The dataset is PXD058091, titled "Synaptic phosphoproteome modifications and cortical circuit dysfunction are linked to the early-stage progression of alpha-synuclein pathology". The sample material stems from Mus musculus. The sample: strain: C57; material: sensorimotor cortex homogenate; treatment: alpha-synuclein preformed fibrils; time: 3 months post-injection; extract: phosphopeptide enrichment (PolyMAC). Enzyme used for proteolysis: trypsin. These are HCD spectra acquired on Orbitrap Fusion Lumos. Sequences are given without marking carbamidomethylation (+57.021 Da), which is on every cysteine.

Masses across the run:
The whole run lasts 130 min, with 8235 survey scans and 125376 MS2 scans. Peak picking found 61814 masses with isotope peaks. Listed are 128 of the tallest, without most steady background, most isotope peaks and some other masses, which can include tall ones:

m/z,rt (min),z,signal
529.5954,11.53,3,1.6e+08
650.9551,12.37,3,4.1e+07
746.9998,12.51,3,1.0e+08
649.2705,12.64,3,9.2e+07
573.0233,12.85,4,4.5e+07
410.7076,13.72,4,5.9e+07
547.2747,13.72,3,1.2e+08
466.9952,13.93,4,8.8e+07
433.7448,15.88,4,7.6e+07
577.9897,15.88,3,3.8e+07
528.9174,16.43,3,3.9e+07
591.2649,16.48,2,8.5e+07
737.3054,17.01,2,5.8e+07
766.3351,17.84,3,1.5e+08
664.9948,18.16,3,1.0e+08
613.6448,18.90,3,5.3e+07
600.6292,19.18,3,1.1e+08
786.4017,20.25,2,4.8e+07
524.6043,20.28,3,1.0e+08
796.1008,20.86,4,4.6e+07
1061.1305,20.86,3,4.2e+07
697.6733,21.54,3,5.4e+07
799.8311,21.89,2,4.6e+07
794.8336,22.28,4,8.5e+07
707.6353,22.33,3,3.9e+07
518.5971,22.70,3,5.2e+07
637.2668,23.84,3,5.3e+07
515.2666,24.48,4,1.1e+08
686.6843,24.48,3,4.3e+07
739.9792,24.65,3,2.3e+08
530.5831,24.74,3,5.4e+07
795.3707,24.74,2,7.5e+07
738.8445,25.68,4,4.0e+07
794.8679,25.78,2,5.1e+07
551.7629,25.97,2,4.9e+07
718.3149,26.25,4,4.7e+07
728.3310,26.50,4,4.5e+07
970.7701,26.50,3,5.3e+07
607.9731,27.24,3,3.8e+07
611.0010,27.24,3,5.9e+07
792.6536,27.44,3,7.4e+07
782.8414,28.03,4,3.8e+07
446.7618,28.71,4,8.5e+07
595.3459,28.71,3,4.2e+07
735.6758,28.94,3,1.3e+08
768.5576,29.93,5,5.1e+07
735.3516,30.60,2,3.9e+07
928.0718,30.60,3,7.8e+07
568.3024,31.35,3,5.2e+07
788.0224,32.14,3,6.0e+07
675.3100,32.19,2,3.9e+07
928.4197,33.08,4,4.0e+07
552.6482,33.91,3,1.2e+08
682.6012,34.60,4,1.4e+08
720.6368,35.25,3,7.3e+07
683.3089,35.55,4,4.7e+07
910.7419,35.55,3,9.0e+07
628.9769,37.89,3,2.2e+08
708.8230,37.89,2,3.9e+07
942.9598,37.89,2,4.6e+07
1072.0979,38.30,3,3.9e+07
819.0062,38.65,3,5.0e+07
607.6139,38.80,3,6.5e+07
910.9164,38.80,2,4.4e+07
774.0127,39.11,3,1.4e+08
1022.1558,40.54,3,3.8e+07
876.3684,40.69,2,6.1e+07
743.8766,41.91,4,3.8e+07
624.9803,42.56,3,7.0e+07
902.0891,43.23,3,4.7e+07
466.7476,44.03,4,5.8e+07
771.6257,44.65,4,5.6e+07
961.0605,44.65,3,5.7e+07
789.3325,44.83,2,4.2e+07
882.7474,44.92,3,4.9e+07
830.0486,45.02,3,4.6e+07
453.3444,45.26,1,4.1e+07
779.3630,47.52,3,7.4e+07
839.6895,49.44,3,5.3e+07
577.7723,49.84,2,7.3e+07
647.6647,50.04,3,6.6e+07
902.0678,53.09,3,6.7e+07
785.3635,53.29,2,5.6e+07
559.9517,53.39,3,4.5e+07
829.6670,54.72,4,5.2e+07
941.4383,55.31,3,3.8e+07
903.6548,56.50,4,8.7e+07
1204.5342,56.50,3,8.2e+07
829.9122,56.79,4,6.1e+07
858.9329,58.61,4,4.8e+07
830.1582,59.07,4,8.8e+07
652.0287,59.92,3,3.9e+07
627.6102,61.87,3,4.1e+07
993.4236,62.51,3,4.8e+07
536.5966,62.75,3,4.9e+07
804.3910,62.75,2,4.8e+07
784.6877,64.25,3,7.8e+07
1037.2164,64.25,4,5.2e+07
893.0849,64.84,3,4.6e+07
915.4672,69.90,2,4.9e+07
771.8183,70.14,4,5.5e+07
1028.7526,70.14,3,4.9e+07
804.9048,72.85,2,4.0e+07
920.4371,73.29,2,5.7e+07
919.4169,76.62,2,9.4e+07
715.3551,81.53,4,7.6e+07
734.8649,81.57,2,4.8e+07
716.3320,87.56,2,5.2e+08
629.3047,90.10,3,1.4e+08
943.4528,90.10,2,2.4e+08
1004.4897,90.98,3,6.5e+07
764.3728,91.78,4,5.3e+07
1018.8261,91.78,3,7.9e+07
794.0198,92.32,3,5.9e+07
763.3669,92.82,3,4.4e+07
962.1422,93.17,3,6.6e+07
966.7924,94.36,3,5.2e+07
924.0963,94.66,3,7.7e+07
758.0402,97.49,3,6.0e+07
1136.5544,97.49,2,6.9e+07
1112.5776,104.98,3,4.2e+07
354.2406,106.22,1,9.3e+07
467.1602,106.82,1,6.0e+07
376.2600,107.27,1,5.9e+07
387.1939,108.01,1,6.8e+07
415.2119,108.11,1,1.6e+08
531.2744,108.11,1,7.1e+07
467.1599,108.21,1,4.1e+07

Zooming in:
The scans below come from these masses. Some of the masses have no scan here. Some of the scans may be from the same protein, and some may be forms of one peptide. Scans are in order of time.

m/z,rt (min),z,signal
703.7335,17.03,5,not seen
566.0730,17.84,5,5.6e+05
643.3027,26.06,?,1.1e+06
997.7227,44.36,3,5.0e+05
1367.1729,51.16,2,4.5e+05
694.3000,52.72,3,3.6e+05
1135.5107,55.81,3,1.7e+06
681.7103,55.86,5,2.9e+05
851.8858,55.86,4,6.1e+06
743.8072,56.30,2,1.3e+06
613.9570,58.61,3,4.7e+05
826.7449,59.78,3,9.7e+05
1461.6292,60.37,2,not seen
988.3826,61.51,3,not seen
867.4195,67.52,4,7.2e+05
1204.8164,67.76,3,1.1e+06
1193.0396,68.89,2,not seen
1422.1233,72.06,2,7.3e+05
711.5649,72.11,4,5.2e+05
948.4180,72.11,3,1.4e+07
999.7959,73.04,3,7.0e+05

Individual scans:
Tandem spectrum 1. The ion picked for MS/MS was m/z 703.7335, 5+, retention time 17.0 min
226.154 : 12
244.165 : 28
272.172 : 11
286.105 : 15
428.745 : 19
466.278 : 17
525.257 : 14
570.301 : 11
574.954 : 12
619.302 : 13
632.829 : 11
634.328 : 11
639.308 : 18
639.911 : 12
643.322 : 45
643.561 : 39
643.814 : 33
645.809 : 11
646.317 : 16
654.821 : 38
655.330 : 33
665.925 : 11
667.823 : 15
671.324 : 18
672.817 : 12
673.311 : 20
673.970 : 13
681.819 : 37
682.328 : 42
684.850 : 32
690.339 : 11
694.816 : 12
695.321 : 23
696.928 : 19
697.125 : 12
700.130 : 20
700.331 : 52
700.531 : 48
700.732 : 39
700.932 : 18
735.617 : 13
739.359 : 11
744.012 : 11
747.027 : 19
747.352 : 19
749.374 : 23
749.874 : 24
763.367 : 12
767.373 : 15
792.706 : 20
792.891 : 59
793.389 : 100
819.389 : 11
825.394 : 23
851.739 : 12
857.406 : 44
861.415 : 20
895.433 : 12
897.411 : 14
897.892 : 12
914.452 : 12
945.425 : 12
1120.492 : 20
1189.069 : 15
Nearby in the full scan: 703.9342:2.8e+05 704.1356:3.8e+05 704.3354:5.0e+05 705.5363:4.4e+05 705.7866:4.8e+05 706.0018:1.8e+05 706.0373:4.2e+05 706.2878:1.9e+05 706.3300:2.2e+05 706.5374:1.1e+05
Peak annotations: 272.172 (y_2), 286.105 (b_3-18), 428.745 (y_7^2), 466.278 (y_4), 570.301 (y_10^2), 634.328 (y_11^2), 673.311 (b_18^3), 682.328 (b_12^2), 684.850 (y_12^2), 700.130 (p-18^5), 700.331 (p-17^5), 700.531 (p-17^5 iso1), 700.732 (p-17^5 iso2), 700.932 (p-17^5 iso3), 747.027 (y_20^3), 749.374 (y_13^2), 749.874 (y_13^2 iso1), 792.706 (y_21^3), 792.891 (y_14^2), 793.389 (y_14^2 iso1), 857.406 (y_23^3), 861.415 (y_15^2), 897.411 (b_16^2), 945.425 (b_8)
What it could be:
  SSEEQKQQPPHSSSQQHSETQGPEFSRPPPR (90%)

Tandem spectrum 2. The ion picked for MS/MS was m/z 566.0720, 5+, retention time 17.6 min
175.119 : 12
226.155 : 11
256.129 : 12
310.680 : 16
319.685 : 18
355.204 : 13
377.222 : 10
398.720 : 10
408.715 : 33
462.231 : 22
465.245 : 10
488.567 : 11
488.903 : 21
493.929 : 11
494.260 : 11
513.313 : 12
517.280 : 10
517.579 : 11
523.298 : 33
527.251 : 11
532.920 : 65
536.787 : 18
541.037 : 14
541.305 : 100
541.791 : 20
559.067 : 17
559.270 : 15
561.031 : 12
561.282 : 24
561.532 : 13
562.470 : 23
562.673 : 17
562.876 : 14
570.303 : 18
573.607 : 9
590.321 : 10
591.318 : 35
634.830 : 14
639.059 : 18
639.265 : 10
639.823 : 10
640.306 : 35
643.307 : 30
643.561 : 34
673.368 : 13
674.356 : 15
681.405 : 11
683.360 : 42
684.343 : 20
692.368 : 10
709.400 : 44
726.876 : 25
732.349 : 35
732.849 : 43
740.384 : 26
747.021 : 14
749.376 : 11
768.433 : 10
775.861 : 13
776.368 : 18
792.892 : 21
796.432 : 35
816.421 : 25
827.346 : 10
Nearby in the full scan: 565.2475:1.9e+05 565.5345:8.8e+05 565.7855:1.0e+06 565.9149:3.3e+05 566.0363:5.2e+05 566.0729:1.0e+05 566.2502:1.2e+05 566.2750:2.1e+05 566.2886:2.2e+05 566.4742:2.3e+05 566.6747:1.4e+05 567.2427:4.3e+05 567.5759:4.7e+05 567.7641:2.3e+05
Relative to scan 1, this peptide measures about 688.31 Da lighter. The peaks in common include that scan's y_10^2, y_13^2, y_14^2 and y_20^3.
Peak annotations: 175.119 (y_1), 541.791 (y_9^2), 562.470 (p-18^5), 562.673 (p-18^5 iso1), 562.876 (p-18^5 iso2), 570.303 (y_10^2), 747.021 (y_20^3), 749.376 (y_13^2), 792.892 (y_14^2)
What it could be:
  QQPPHSSSQQHSETQGPEFSRPPPR (90%)

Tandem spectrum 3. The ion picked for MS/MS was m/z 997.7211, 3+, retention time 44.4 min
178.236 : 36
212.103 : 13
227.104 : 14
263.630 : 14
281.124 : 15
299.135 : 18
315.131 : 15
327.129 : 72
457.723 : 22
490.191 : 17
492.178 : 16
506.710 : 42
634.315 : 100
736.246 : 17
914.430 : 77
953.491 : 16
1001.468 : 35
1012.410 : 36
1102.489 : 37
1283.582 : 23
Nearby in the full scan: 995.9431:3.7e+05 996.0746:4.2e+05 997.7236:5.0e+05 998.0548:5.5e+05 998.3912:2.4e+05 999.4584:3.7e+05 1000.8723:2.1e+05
Peak annotations: 212.103 (int(PN)), 281.124 (int(SPN-18)), 299.135 (int(SPN)), 327.129 (int(PGGD)), 457.723 (y_9-98^2), 490.191 (int(PGGDY)), 492.178 (b_5), 506.710 (y_9^2), 634.315 (y_6), 736.246 (b_7), 914.430 (y_9-98), 1001.468 (y_10-98), 1012.410 (y_9)
What it could be:
  SGSMEEDVDTSPGGDYYTSPNS[+79.9663]PTSSSR picked at isotope +1 (60%)

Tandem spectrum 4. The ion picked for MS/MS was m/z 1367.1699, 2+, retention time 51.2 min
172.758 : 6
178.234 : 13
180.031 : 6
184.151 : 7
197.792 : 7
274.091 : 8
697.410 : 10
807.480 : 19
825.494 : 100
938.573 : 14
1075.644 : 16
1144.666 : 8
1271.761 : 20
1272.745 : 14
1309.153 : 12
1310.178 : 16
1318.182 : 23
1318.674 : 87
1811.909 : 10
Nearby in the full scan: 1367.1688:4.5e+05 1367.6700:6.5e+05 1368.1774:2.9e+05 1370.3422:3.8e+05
Peak annotations: 807.480 (y_7-18), 825.494 (y_7), 938.573 (y_8), 1075.644 (y_9), 1271.761 (y_11), 1318.182 (p-98^2)
What it could be:
  SVYGVTDETQSQS[+79.9663]PVHIPSQPIRK (35%)
  S[+79.9663]VYGVTDETQSQSPVHIPSQPIRK (5%)
  SVYGVTDETQS[+79.9663]QSPVHIPSQPIRK (5%)
Positional isomers that this scan does not fully resolve.

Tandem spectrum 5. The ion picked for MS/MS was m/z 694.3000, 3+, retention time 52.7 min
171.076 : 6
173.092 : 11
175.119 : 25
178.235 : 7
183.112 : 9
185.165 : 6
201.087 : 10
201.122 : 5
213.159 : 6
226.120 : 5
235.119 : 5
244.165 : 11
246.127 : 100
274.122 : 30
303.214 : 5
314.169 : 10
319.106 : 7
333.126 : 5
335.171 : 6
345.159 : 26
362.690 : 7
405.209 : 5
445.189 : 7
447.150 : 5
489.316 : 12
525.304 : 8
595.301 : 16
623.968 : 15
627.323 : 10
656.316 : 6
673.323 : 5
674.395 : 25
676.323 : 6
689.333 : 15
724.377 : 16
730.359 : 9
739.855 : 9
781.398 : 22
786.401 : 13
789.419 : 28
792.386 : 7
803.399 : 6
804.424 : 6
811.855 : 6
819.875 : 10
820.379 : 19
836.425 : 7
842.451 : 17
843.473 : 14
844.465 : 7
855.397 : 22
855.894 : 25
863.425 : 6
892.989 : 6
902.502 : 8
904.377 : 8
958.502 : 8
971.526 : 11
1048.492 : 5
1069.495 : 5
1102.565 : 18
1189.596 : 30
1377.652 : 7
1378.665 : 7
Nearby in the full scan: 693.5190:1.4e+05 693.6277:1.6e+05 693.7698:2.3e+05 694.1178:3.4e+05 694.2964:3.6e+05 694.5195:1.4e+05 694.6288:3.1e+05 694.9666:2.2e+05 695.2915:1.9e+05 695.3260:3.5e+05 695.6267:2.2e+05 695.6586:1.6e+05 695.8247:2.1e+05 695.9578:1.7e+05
Peak annotations: 175.119 (y_1), 246.127 (a_2), 274.122 (b_2), 303.214 (y_2), 319.106 (int(CTG)), 345.159 (b_3), 489.316 (y_4), 595.301 (y_11-98^2), 674.395 (y_6), 689.333 (y_13-98^2), 739.855 (y_14-98^2), 789.419 (y_7), 819.875 (y_15-98^2), 820.379 (y_15-98^2 iso1), 855.397 (y_16-98^2), 855.894 (y_16-98^2 iso1), 902.502 (y_8), 904.377 (y_16^2), 971.526 (y_9-98), 1069.495 (y_9), 1102.565 (y_10-98), 1189.596 (y_11-98), 1377.652 (y_13-98), 1378.665 (y_13-98 iso1)
What it could be:
  CLACTGMSMS[+79.9663]LDGQSVKR (90%)

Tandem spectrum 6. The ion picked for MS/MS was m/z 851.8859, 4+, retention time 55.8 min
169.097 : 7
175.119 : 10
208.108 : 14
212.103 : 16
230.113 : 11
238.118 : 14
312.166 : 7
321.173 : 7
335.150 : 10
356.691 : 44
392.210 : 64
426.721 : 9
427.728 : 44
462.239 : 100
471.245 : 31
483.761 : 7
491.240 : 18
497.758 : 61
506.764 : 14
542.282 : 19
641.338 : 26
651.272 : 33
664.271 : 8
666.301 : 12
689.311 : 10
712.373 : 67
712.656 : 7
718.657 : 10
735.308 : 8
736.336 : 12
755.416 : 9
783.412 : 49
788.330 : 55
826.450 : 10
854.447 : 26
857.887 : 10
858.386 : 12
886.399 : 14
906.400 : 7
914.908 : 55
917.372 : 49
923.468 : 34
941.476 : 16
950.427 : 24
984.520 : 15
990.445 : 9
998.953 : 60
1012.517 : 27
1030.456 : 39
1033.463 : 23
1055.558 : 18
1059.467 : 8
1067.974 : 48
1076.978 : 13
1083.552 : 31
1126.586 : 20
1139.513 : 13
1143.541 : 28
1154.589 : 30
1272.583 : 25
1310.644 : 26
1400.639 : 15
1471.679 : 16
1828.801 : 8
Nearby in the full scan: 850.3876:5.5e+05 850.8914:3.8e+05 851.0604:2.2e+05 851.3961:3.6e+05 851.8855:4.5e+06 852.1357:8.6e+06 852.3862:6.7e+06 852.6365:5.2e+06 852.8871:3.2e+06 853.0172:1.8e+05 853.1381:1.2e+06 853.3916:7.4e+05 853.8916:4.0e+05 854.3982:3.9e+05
Peak annotations: 169.097 (int(PA)), 175.119 (y_1), 212.103 (int(AAS-18)), 230.113 (int(AAS)), 312.166 (b_7-18^2), 321.173 (b_7^2), 335.150 (y_2), 356.691 (b_8^2), 392.210 (b_9^2), 427.728 (b_10^2), 462.239 (b_11-18^2), 471.245 (b_11^2), 491.240 (y_4), 497.758 (b_12-18^2), 506.764 (b_12^2), 542.282 (b_13^2), 641.338 (b_7), 651.272 (y_5), 666.301 (y_19^3), 712.373 (b_8), 755.416 (a_9), 783.412 (b_9), 788.330 (y_6), 826.450 (a_10), 854.447 (b_10), 857.887 (y_15^2), 858.386 (y_15^2 iso1), 886.399 (y_16^2), 906.400 (y_17-17^2), 914.908 (y_17^2), 917.372 (y_7), 923.468 (b_11-18), 941.476 (b_11), 950.427 (y_18^2), 984.520 (a_12), 990.445 (y_19-17^2), 998.953 (y_19^2), 1012.517 (b_12), 1030.456 (y_8), 1033.463 (y_20-98^2), 1055.558 (a_13), 1076.978 (y_21-98^2), 1083.552 (b_13), 1143.541 (y_9), 1154.589 (b_14), 1272.583 (y_10), 1310.644 (b_16-98), 1400.639 (y_11), 1471.679 (y_12), 1828.801 (y_17)
What it could be:
  RPAASSAAAASAAASS[+79.9663]PAGGGGEAQELLEHCGVCR (95%)

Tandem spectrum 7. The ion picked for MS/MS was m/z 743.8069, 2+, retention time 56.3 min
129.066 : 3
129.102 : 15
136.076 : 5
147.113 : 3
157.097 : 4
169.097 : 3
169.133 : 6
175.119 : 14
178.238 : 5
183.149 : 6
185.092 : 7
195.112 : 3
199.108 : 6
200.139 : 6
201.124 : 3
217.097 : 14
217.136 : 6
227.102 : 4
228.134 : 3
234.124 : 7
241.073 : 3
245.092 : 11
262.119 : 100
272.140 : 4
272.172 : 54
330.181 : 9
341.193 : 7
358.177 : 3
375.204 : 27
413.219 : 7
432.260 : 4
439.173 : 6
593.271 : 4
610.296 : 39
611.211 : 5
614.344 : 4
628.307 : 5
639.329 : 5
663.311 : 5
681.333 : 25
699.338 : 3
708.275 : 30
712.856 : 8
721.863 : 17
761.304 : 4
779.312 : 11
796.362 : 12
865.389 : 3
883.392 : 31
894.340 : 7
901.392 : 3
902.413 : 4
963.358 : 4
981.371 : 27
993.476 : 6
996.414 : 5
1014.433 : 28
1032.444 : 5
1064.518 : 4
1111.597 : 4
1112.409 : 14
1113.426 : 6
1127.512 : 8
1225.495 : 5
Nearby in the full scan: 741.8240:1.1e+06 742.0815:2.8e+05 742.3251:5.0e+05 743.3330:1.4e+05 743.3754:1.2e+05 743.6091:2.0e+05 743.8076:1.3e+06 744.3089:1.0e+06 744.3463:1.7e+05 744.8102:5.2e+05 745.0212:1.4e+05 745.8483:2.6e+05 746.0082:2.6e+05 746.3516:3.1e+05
Peak annotations: 169.097 (int(AP)), 175.119 (y_1), 200.139 (int(NL-28)), 228.134 (int(NL)), 234.124 (a_2), 245.092 (b_2-17), 262.119 (b_2), 272.172 (y_2), 341.193 (y_3-98), 358.177 (b_3-17), 375.204 (b_3), 439.173 (y_3), 593.271 (b_5), 610.296 (y_6-98), 611.211 (y_5), 681.333 (y_7-98), 708.275 (y_6), 761.304 (y_7-18), 779.312 (y_7), 796.362 (y_8-98), 883.392 (y_9-98), 894.340 (y_8), 963.358 (y_9-18), 981.371 (y_9), 1014.433 (y_10-98), 1112.409 (y_10), 1127.512 (y_11-98), 1225.495 (y_11)
What it could be:
  FNLMSDAPGDS[+79.9663]PR (99%)

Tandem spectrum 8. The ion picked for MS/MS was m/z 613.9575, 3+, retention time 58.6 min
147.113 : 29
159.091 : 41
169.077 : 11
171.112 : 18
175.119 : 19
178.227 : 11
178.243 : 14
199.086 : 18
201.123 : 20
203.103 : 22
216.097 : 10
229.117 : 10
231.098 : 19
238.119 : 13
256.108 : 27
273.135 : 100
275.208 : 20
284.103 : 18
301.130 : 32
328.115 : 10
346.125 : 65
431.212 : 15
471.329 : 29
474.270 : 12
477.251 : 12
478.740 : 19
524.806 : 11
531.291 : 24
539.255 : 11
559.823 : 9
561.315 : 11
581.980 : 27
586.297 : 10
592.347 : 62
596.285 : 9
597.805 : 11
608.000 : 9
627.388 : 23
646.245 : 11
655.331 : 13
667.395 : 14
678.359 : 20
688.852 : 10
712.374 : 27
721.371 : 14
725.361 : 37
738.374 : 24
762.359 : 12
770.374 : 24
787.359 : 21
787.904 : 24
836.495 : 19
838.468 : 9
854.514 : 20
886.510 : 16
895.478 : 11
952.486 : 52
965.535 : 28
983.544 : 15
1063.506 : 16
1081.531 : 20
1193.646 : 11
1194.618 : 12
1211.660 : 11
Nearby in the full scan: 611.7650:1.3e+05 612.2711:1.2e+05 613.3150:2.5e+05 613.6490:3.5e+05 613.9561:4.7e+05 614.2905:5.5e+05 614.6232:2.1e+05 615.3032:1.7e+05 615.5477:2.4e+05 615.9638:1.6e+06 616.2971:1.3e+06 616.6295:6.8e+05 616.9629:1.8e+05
Peak annotations: 147.113 (y_1), 159.091 (imm W), 171.112 (int(GI)), 201.123 (int(IS)), 203.103 (int(TE-28)), 229.117 (int(DI)), 231.098 (int(TE)), 273.135 (a_2), 275.208 (y_2), 284.103 (b_2-17), 301.130 (b_2), 328.115 (int(TED-18)), 346.125 (int(TED)), 471.329 (y_4), 597.805 (y_11^2), 627.388 (y_6-98), 646.245 (b_5), 655.331 (y_12^2), 721.371 (y_14-98^2), 725.361 (y_6), 770.374 (y_14^2), 854.514 (y_9-98), 895.478 (y_8), 952.486 (y_9), 983.544 (y_10-98), 1063.506 (y_10-18), 1081.531 (y_10), 1194.618 (y_11), 1211.660 (y_12-98)
What it could be:
  NWTEDIEGGISS[+79.9663]PVKK (90%)
  NWTEDIEGGIS[+79.9663]SPVKK (10%)
Positional isomers that this scan does not fully resolve.

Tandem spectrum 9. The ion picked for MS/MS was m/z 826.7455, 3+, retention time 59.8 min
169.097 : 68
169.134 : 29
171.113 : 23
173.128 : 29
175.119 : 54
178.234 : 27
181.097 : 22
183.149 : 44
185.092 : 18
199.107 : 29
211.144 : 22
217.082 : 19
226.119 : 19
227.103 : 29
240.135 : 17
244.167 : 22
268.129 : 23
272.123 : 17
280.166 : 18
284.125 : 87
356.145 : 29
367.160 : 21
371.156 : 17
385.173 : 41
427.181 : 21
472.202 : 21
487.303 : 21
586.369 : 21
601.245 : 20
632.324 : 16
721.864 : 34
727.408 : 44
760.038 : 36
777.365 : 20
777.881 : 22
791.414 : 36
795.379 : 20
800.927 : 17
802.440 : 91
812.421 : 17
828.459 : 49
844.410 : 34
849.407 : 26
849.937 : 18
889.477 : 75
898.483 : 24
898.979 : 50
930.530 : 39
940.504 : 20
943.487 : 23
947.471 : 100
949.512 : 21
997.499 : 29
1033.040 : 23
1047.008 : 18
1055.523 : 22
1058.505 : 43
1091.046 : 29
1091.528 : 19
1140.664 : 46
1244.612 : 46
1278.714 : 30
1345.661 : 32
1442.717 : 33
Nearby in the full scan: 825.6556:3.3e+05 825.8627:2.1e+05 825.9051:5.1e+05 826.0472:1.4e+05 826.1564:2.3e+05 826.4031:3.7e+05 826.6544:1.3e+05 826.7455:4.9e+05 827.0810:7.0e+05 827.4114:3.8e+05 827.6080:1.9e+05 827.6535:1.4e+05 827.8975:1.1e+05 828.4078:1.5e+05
Peak annotations: 173.128 (a_2), 175.119 (y_1), 280.166 (b_3-18), 284.125 (int(PAD)), 371.156 (int(SPAD)), 385.173 (int(PADT)), 487.303 (y_4), 586.369 (y_5), 760.038 (y_21^3), 802.440 (y_7), 849.407 (y_15^2), 898.483 (y_17-98^2), 898.979 (y_17-98^2 iso1), 930.530 (y_8), 947.471 (y_17^2), 997.499 (b_10), 1047.008 (y_19-17^2), 1055.523 (y_19^2), 1091.046 (y_20^2), 1140.664 (y_10)
What it could be:
  ISPADTPVSESSS[+79.9663]PLKSEVLAQR (65%)
  ISPADTPVSES[+79.9663]SSPLKSEVLAQR (15%)
  ISPADTPVSESS[+79.9663]SPLKSEVLAQR (10%)
  ISPADTPVS[+79.9663]ESSSPLKSEVLAQR (5%)
Positional isomers that this scan does not fully resolve.

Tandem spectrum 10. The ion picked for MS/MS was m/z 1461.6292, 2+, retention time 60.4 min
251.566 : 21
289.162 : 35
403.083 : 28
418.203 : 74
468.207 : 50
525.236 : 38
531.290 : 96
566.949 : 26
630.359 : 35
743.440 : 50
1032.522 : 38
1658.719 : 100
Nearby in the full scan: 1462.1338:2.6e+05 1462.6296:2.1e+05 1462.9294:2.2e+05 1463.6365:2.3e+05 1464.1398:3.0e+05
Peak annotations: 289.162 (y_2), 418.203 (y_3), 468.207 (int(PGPTD)), 531.290 (y_4), 630.359 (y_5), 743.440 (y_6), 1032.522 (y_9), 1658.719 (y_15-98)
What it could be:
  LTGPSSVGPGPTDPDS[+79.9663]DDDSSDLVIENR (80%)

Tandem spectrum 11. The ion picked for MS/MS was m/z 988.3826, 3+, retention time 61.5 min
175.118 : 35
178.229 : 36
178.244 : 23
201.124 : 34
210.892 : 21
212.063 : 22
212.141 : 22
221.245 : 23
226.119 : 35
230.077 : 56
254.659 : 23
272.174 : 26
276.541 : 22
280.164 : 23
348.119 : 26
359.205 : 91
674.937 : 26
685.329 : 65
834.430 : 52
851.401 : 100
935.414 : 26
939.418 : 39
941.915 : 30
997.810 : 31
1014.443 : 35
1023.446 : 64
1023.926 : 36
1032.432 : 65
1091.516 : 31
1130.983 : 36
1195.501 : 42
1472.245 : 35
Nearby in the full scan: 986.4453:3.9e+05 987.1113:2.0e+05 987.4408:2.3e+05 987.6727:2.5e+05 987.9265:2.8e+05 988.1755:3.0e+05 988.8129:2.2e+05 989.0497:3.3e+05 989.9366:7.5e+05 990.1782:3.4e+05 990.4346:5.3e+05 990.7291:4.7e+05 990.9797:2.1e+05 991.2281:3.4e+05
Peak annotations: 175.118 (y_1), 230.077 (b_2), 272.174 (y_2), 359.205 (y_3), 685.329 (y_6), 851.401 (y_8-98)
What it could be:
  DNYDTIYTGCDMDRLT[+79.9663]PS[+79.9663]PNDSPR (60%)
  DNYDTIY[+79.9663]TGCDMDRLTPS[+79.9663]PNDSPR (10%)
  DNYDT[+79.9663]IYTGCDMDRLTPS[+79.9663]PNDSPR (10%)
  DNYDTIYT[+79.9663]GCDMDRLTPS[+79.9663]PNDSPR (5%)
Positional isomers that this scan does not fully resolve.

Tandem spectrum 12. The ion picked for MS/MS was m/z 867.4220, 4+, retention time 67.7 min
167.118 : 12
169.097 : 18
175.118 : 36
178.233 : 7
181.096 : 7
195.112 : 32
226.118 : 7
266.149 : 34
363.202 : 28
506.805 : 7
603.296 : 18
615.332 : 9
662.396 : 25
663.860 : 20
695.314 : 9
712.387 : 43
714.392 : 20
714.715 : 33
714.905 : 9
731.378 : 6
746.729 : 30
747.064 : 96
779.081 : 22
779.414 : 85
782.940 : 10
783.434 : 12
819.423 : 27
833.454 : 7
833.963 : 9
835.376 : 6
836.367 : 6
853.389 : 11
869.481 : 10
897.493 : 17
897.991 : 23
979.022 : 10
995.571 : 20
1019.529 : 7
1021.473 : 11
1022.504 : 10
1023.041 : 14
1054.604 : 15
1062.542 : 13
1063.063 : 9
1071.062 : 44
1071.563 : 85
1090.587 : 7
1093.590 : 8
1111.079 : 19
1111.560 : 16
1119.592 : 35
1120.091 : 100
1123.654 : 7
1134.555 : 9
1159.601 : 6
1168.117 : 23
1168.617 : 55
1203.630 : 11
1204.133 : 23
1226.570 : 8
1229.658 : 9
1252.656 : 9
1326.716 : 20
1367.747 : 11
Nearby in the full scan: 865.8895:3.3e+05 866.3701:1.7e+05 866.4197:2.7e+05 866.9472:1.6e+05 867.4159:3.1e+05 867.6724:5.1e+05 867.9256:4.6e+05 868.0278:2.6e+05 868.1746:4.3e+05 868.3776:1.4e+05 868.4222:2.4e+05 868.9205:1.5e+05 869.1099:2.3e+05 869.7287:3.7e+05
Peak annotations: 603.296 (y_5), 695.314 (b_7), 835.376 (b_9-18), 836.367 (b_9-17), 853.389 (b_9), 1021.473 (b_11), 1054.604 (y_9), 1062.542 (y_30^3), 1134.555 (b_12), 1252.656 (y_11-18), 1367.747 (y_12)
What it could be:
  HSGTSPQASPALLTEEGS[+79.9663]PTAPTDPILKPEETK (55%)
  HSGTSPQASPALLT[+79.9663]EEGSPTAPTDPILKPEETK (15%)
  HSGTSPQASPALLTEEGSPT[+79.9663]APTDPILKPEETK (15%)
Positional isomers that this scan does not fully resolve.

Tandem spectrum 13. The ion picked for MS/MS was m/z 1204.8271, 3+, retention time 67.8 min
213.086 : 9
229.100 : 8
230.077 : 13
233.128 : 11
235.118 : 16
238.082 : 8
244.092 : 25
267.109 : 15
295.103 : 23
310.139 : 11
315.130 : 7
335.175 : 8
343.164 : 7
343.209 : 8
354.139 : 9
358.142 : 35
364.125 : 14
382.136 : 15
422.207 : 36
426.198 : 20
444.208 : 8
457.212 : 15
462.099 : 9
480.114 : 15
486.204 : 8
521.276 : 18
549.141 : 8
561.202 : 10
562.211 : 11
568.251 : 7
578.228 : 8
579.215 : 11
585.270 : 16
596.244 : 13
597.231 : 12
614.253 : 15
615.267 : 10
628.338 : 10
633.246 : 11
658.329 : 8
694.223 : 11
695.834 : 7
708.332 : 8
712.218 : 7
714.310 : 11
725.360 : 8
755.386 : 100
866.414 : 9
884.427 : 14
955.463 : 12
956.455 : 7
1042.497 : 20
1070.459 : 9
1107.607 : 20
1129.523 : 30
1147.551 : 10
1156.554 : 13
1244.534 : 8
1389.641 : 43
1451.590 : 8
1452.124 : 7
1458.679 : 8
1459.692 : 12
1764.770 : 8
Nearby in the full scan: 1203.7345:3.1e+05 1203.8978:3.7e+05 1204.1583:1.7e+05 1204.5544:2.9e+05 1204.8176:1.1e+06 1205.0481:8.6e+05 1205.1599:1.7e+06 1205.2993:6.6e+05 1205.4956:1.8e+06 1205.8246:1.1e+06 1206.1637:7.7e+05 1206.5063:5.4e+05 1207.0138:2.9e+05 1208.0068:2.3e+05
Peak annotations: 315.130 (int(QEG)), 335.175 (y_3), 358.142 (int(PME)), 422.207 (y_4), 457.212 (int(PMEV)), 480.114 (b_5-17), 486.204 (int(QPME)), 521.276 (y_5), 585.270 (int(PMEVQ)), 614.253 (b_7-98), 658.329 (y_6), 694.223 (b_7-18), 712.218 (b_7), 714.310 (int(PMEVQE)), 755.386 (y_7), 866.414 (y_8-18), 884.427 (y_8), 955.463 (y_9), 1042.497 (y_10), 1070.459 (b_11-98), 1129.523 (y_11), 1389.641 (y_13)
What it could be:
  QGS[+79.9663]GSSQPMEVQEGYGFGSDDPYSSAEPHVSGMK (55%)
  QGSGS[+79.9663]SQPMEVQEGYGFGSDDPYSSAEPHVSGMK (30%)
  QGSGSS[+79.9663]QPMEVQEGYGFGSDDPYSSAEPHVSGMK (5%)
Positional isomers that this scan does not fully resolve.

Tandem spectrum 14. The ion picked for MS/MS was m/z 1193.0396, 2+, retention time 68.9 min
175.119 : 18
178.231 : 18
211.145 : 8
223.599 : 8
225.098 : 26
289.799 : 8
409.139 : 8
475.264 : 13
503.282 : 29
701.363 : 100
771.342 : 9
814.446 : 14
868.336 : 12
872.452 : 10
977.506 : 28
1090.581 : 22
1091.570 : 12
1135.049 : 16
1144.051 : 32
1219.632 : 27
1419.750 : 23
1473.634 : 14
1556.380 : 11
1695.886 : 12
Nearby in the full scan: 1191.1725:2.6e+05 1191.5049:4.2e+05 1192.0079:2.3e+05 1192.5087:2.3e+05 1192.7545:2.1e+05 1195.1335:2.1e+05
Peak annotations: 175.119 (y_1), 211.145 (int(IP)), 225.098 (b_2), 475.264 (y_4), 701.363 (y_6), 814.446 (y_7), 868.336 (b_9-98), 977.506 (y_8), 1090.581 (y_9), 1144.051 (p-98^2), 1219.632 (y_10), 1419.750 (y_12), 1473.634 (b_14-98)
What it could be:
  HSS[+79.9663]ATESADSIEIYIPEAQTR (35%)
  HSSATES[+79.9663]ADSIEIYIPEAQTR (30%)
  HSSAT[+79.9663]ESADSIEIYIPEAQTR (20%)
Positional isomers that this scan does not fully resolve.

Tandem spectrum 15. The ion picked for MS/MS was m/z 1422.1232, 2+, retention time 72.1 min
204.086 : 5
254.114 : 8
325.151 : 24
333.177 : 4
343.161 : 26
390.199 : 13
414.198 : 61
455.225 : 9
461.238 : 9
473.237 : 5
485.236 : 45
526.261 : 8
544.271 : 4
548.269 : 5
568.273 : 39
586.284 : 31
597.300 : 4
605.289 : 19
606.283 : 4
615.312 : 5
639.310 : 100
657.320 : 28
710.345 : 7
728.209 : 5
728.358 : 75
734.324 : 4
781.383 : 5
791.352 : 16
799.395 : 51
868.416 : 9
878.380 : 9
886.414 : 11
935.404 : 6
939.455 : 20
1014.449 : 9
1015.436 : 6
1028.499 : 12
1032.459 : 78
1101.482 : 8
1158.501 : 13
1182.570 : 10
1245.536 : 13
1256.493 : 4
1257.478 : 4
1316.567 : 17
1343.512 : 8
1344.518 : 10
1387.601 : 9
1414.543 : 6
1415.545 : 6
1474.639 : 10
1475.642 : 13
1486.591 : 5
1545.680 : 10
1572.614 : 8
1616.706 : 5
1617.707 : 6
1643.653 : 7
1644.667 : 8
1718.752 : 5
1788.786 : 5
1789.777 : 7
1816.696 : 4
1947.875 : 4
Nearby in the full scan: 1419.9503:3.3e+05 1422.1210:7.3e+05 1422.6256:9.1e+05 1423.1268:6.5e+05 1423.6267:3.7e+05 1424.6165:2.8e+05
Peak annotations: 254.114 (b_3-18), 325.151 (b_4-18), 333.177 (y_3), 343.161 (b_4), 390.199 (y_4), 414.198 (b_5), 461.238 (y_5), 485.236 (b_6), 548.269 (y_6), 568.273 (b_7-18), 586.284 (b_7), 605.289 (y_7), 639.310 (b_8-18), 657.320 (b_8), 710.345 (b_9-18), 728.358 (b_9), 734.324 (y_8), 781.383 (b_10-18), 791.352 (y_9), 799.395 (b_10), 868.416 (b_11-18), 878.380 (y_10), 935.404 (y_11), 939.455 (b_12-18), 1014.449 (y_12-18), 1015.436 (y_12-17), 1028.499 (b_13), 1032.459 (y_12), 1101.482 (y_13-98), 1158.501 (y_14-98), 1182.570 (b_15-18), 1245.536 (y_15-98), 1256.493 (y_14), 1316.567 (y_16-98), 1343.512 (y_15), 1344.518 (y_15 iso1), 1387.601 (y_17-98), 1414.543 (y_16), 1415.545 (y_16 iso1), 1474.639 (y_18-98), 1475.642 (y_18-98 iso1), 1545.680 (y_19-98), 1572.614 (y_18), 1616.706 (y_20-98), 1617.707 (y_20-98 iso1), 1643.653 (y_19), 1644.667 (y_19 iso1), 1788.786 (y_22-98), 1789.777 (y_22-98 iso1)
What it could be:
  [+42.0106]-AASAAATAAASAATAASAASGS[+79.9663]PGSGEGSAGGEK (99%)

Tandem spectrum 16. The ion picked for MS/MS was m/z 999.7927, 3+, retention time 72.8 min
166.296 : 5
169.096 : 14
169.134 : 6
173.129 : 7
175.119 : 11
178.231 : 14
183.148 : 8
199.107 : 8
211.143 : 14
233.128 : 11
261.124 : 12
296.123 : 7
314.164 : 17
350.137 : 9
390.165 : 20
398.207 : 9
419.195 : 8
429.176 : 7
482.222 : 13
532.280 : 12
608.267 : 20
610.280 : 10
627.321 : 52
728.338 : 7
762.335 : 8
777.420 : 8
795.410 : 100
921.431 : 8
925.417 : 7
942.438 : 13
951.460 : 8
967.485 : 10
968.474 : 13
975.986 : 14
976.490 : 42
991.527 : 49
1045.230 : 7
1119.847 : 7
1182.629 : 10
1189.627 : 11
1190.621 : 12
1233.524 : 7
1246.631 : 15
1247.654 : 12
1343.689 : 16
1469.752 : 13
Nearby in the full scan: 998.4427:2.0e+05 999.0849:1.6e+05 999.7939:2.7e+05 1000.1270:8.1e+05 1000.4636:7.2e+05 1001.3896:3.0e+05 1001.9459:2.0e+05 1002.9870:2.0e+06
Peak annotations: 169.096 (int(PA)), 175.119 (y_1), 183.148 (int(PL-28)), 199.107 (int(PT)), 211.143 (int(PL)), 233.128 (int(YP-28)), 261.124 (int(YP)), 314.164 (y_7^2), 350.137 (b_3), 390.165 (int(PYE)), 398.207 (y_9^2), 429.176 (b_4-18), 482.222 (int(PPATD)), 627.321 (y_7), 795.410 (y_9), 975.986 (y_22-98^2), 991.527 (y_11), 1189.627 (y_13), 1190.621 (y_13 iso1), 1343.689 (y_15), 1469.752 (y_17-98)
What it could be:
  EGYPLPYEPPATDGS[+79.9663]PGPTPVPAPGPGSGR (85%)

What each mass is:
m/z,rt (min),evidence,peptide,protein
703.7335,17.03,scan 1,SSEEQKQQPPHSSSQQHSETQGPEFSRPPPR,Coq9
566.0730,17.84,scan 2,QQPPHSSSQQHSETQGPEFSRPPPR,Coq9
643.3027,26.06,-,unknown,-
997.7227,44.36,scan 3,SGSMEEDVDTSPGGDYYTSPNS[+79.9663]PTSSSR picked at isotope +1 (uncertain),"Nfic, if the peptide is right"
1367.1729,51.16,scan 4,SVYGVTDETQSQS[+79.9663]PVHIPSQPIRK (only a guess),"Rgs6, if the peptide is right"
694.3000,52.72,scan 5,CLACTGMSMS[+79.9663]LDGQSVKR,Dlgap3
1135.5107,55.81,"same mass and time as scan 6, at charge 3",RPAASSAAAASAAASS[+79.9663]PAGGGGEAQELLEHCGVCR,Trim28
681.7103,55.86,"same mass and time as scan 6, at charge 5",RPAASSAAAASAAASS[+79.9663]PAGGGGEAQELLEHCGVCR,Trim28
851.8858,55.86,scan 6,RPAASSAAAASAAASS[+79.9663]PAGGGGEAQELLEHCGVCR,Trim28
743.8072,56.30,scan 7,FNLMSDAPGDS[+79.9663]PR,Pcdh1
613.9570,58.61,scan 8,NWTEDIEGGISS[+79.9663]PVKK (site uncertain),Nfic
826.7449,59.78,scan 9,ISPADTPVSESSS[+79.9663]PLKSEVLAQR (site uncertain),Tbr1
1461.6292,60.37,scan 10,LTGPSSVGPGPTDPDS[+79.9663]DDDSSDLVIENR (uncertain),"Pard6a, if the peptide is right"
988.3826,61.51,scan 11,DNYDTIYTGCDMDRLT[+79.9663]PS[+79.9663]PNDSPR (site uncertain),Tbr1
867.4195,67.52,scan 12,HSGTSPQASPALLTEEGS[+79.9663]PTAPTDPILKPEETK (site uncertain),Lmtk2
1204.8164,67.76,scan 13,QGS[+79.9663]GSSQPMEVQEGYGFGSDDPYSSAEPHVSGMK (site uncertain),Trim28
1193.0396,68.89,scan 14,HSS[+79.9663]ATESADSIEIYIPEAQTR (site uncertain),Dlgap3
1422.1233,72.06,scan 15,[+42.0106]-AASAAATAAASAATAASAASGS[+79.9663]PGSGEGSAGGEK,Trim28
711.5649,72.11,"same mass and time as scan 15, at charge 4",[+42.0106]-AASAAATAAASAATAASAASGS[+79.9663]PGSGEGSAGGEK,Trim28
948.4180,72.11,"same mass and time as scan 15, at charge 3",[+42.0106]-AASAAATAAASAATAASAASGS[+79.9663]PGSGEGSAGGEK,Trim28
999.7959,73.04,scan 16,EGYPLPYEPPATDGS[+79.9663]PGPTPVPAPGPGSGR,Dlgap3

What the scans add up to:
- Scans 1 and 2: 2 peptides of Ubiquinone biosynthesis protein COQ9, mitochondrial (Coq9, Q8K1Z0). These scans cover residues 46-76 of its 313 residues.
- Scans 5, 14 and 16: 3 peptides of Disks large-associated protein 3 (Dlgap3, Q6PFD5). These scans cover residues 310-327, 739-768 and 956-976 of its 977 residues.
- Scans 6, 13 and 15: 3 peptides of Transcription intermediary factor 1-beta (Trim28, Q62318). These scans cover residues 2-70 and 436-469 of its 834 residues.
- Scans 9 and 11: 2 peptides of T-box brain protein 1 (Tbr1, Q64336). These scans cover residues 393-416 and 639-661 of its 681 residues.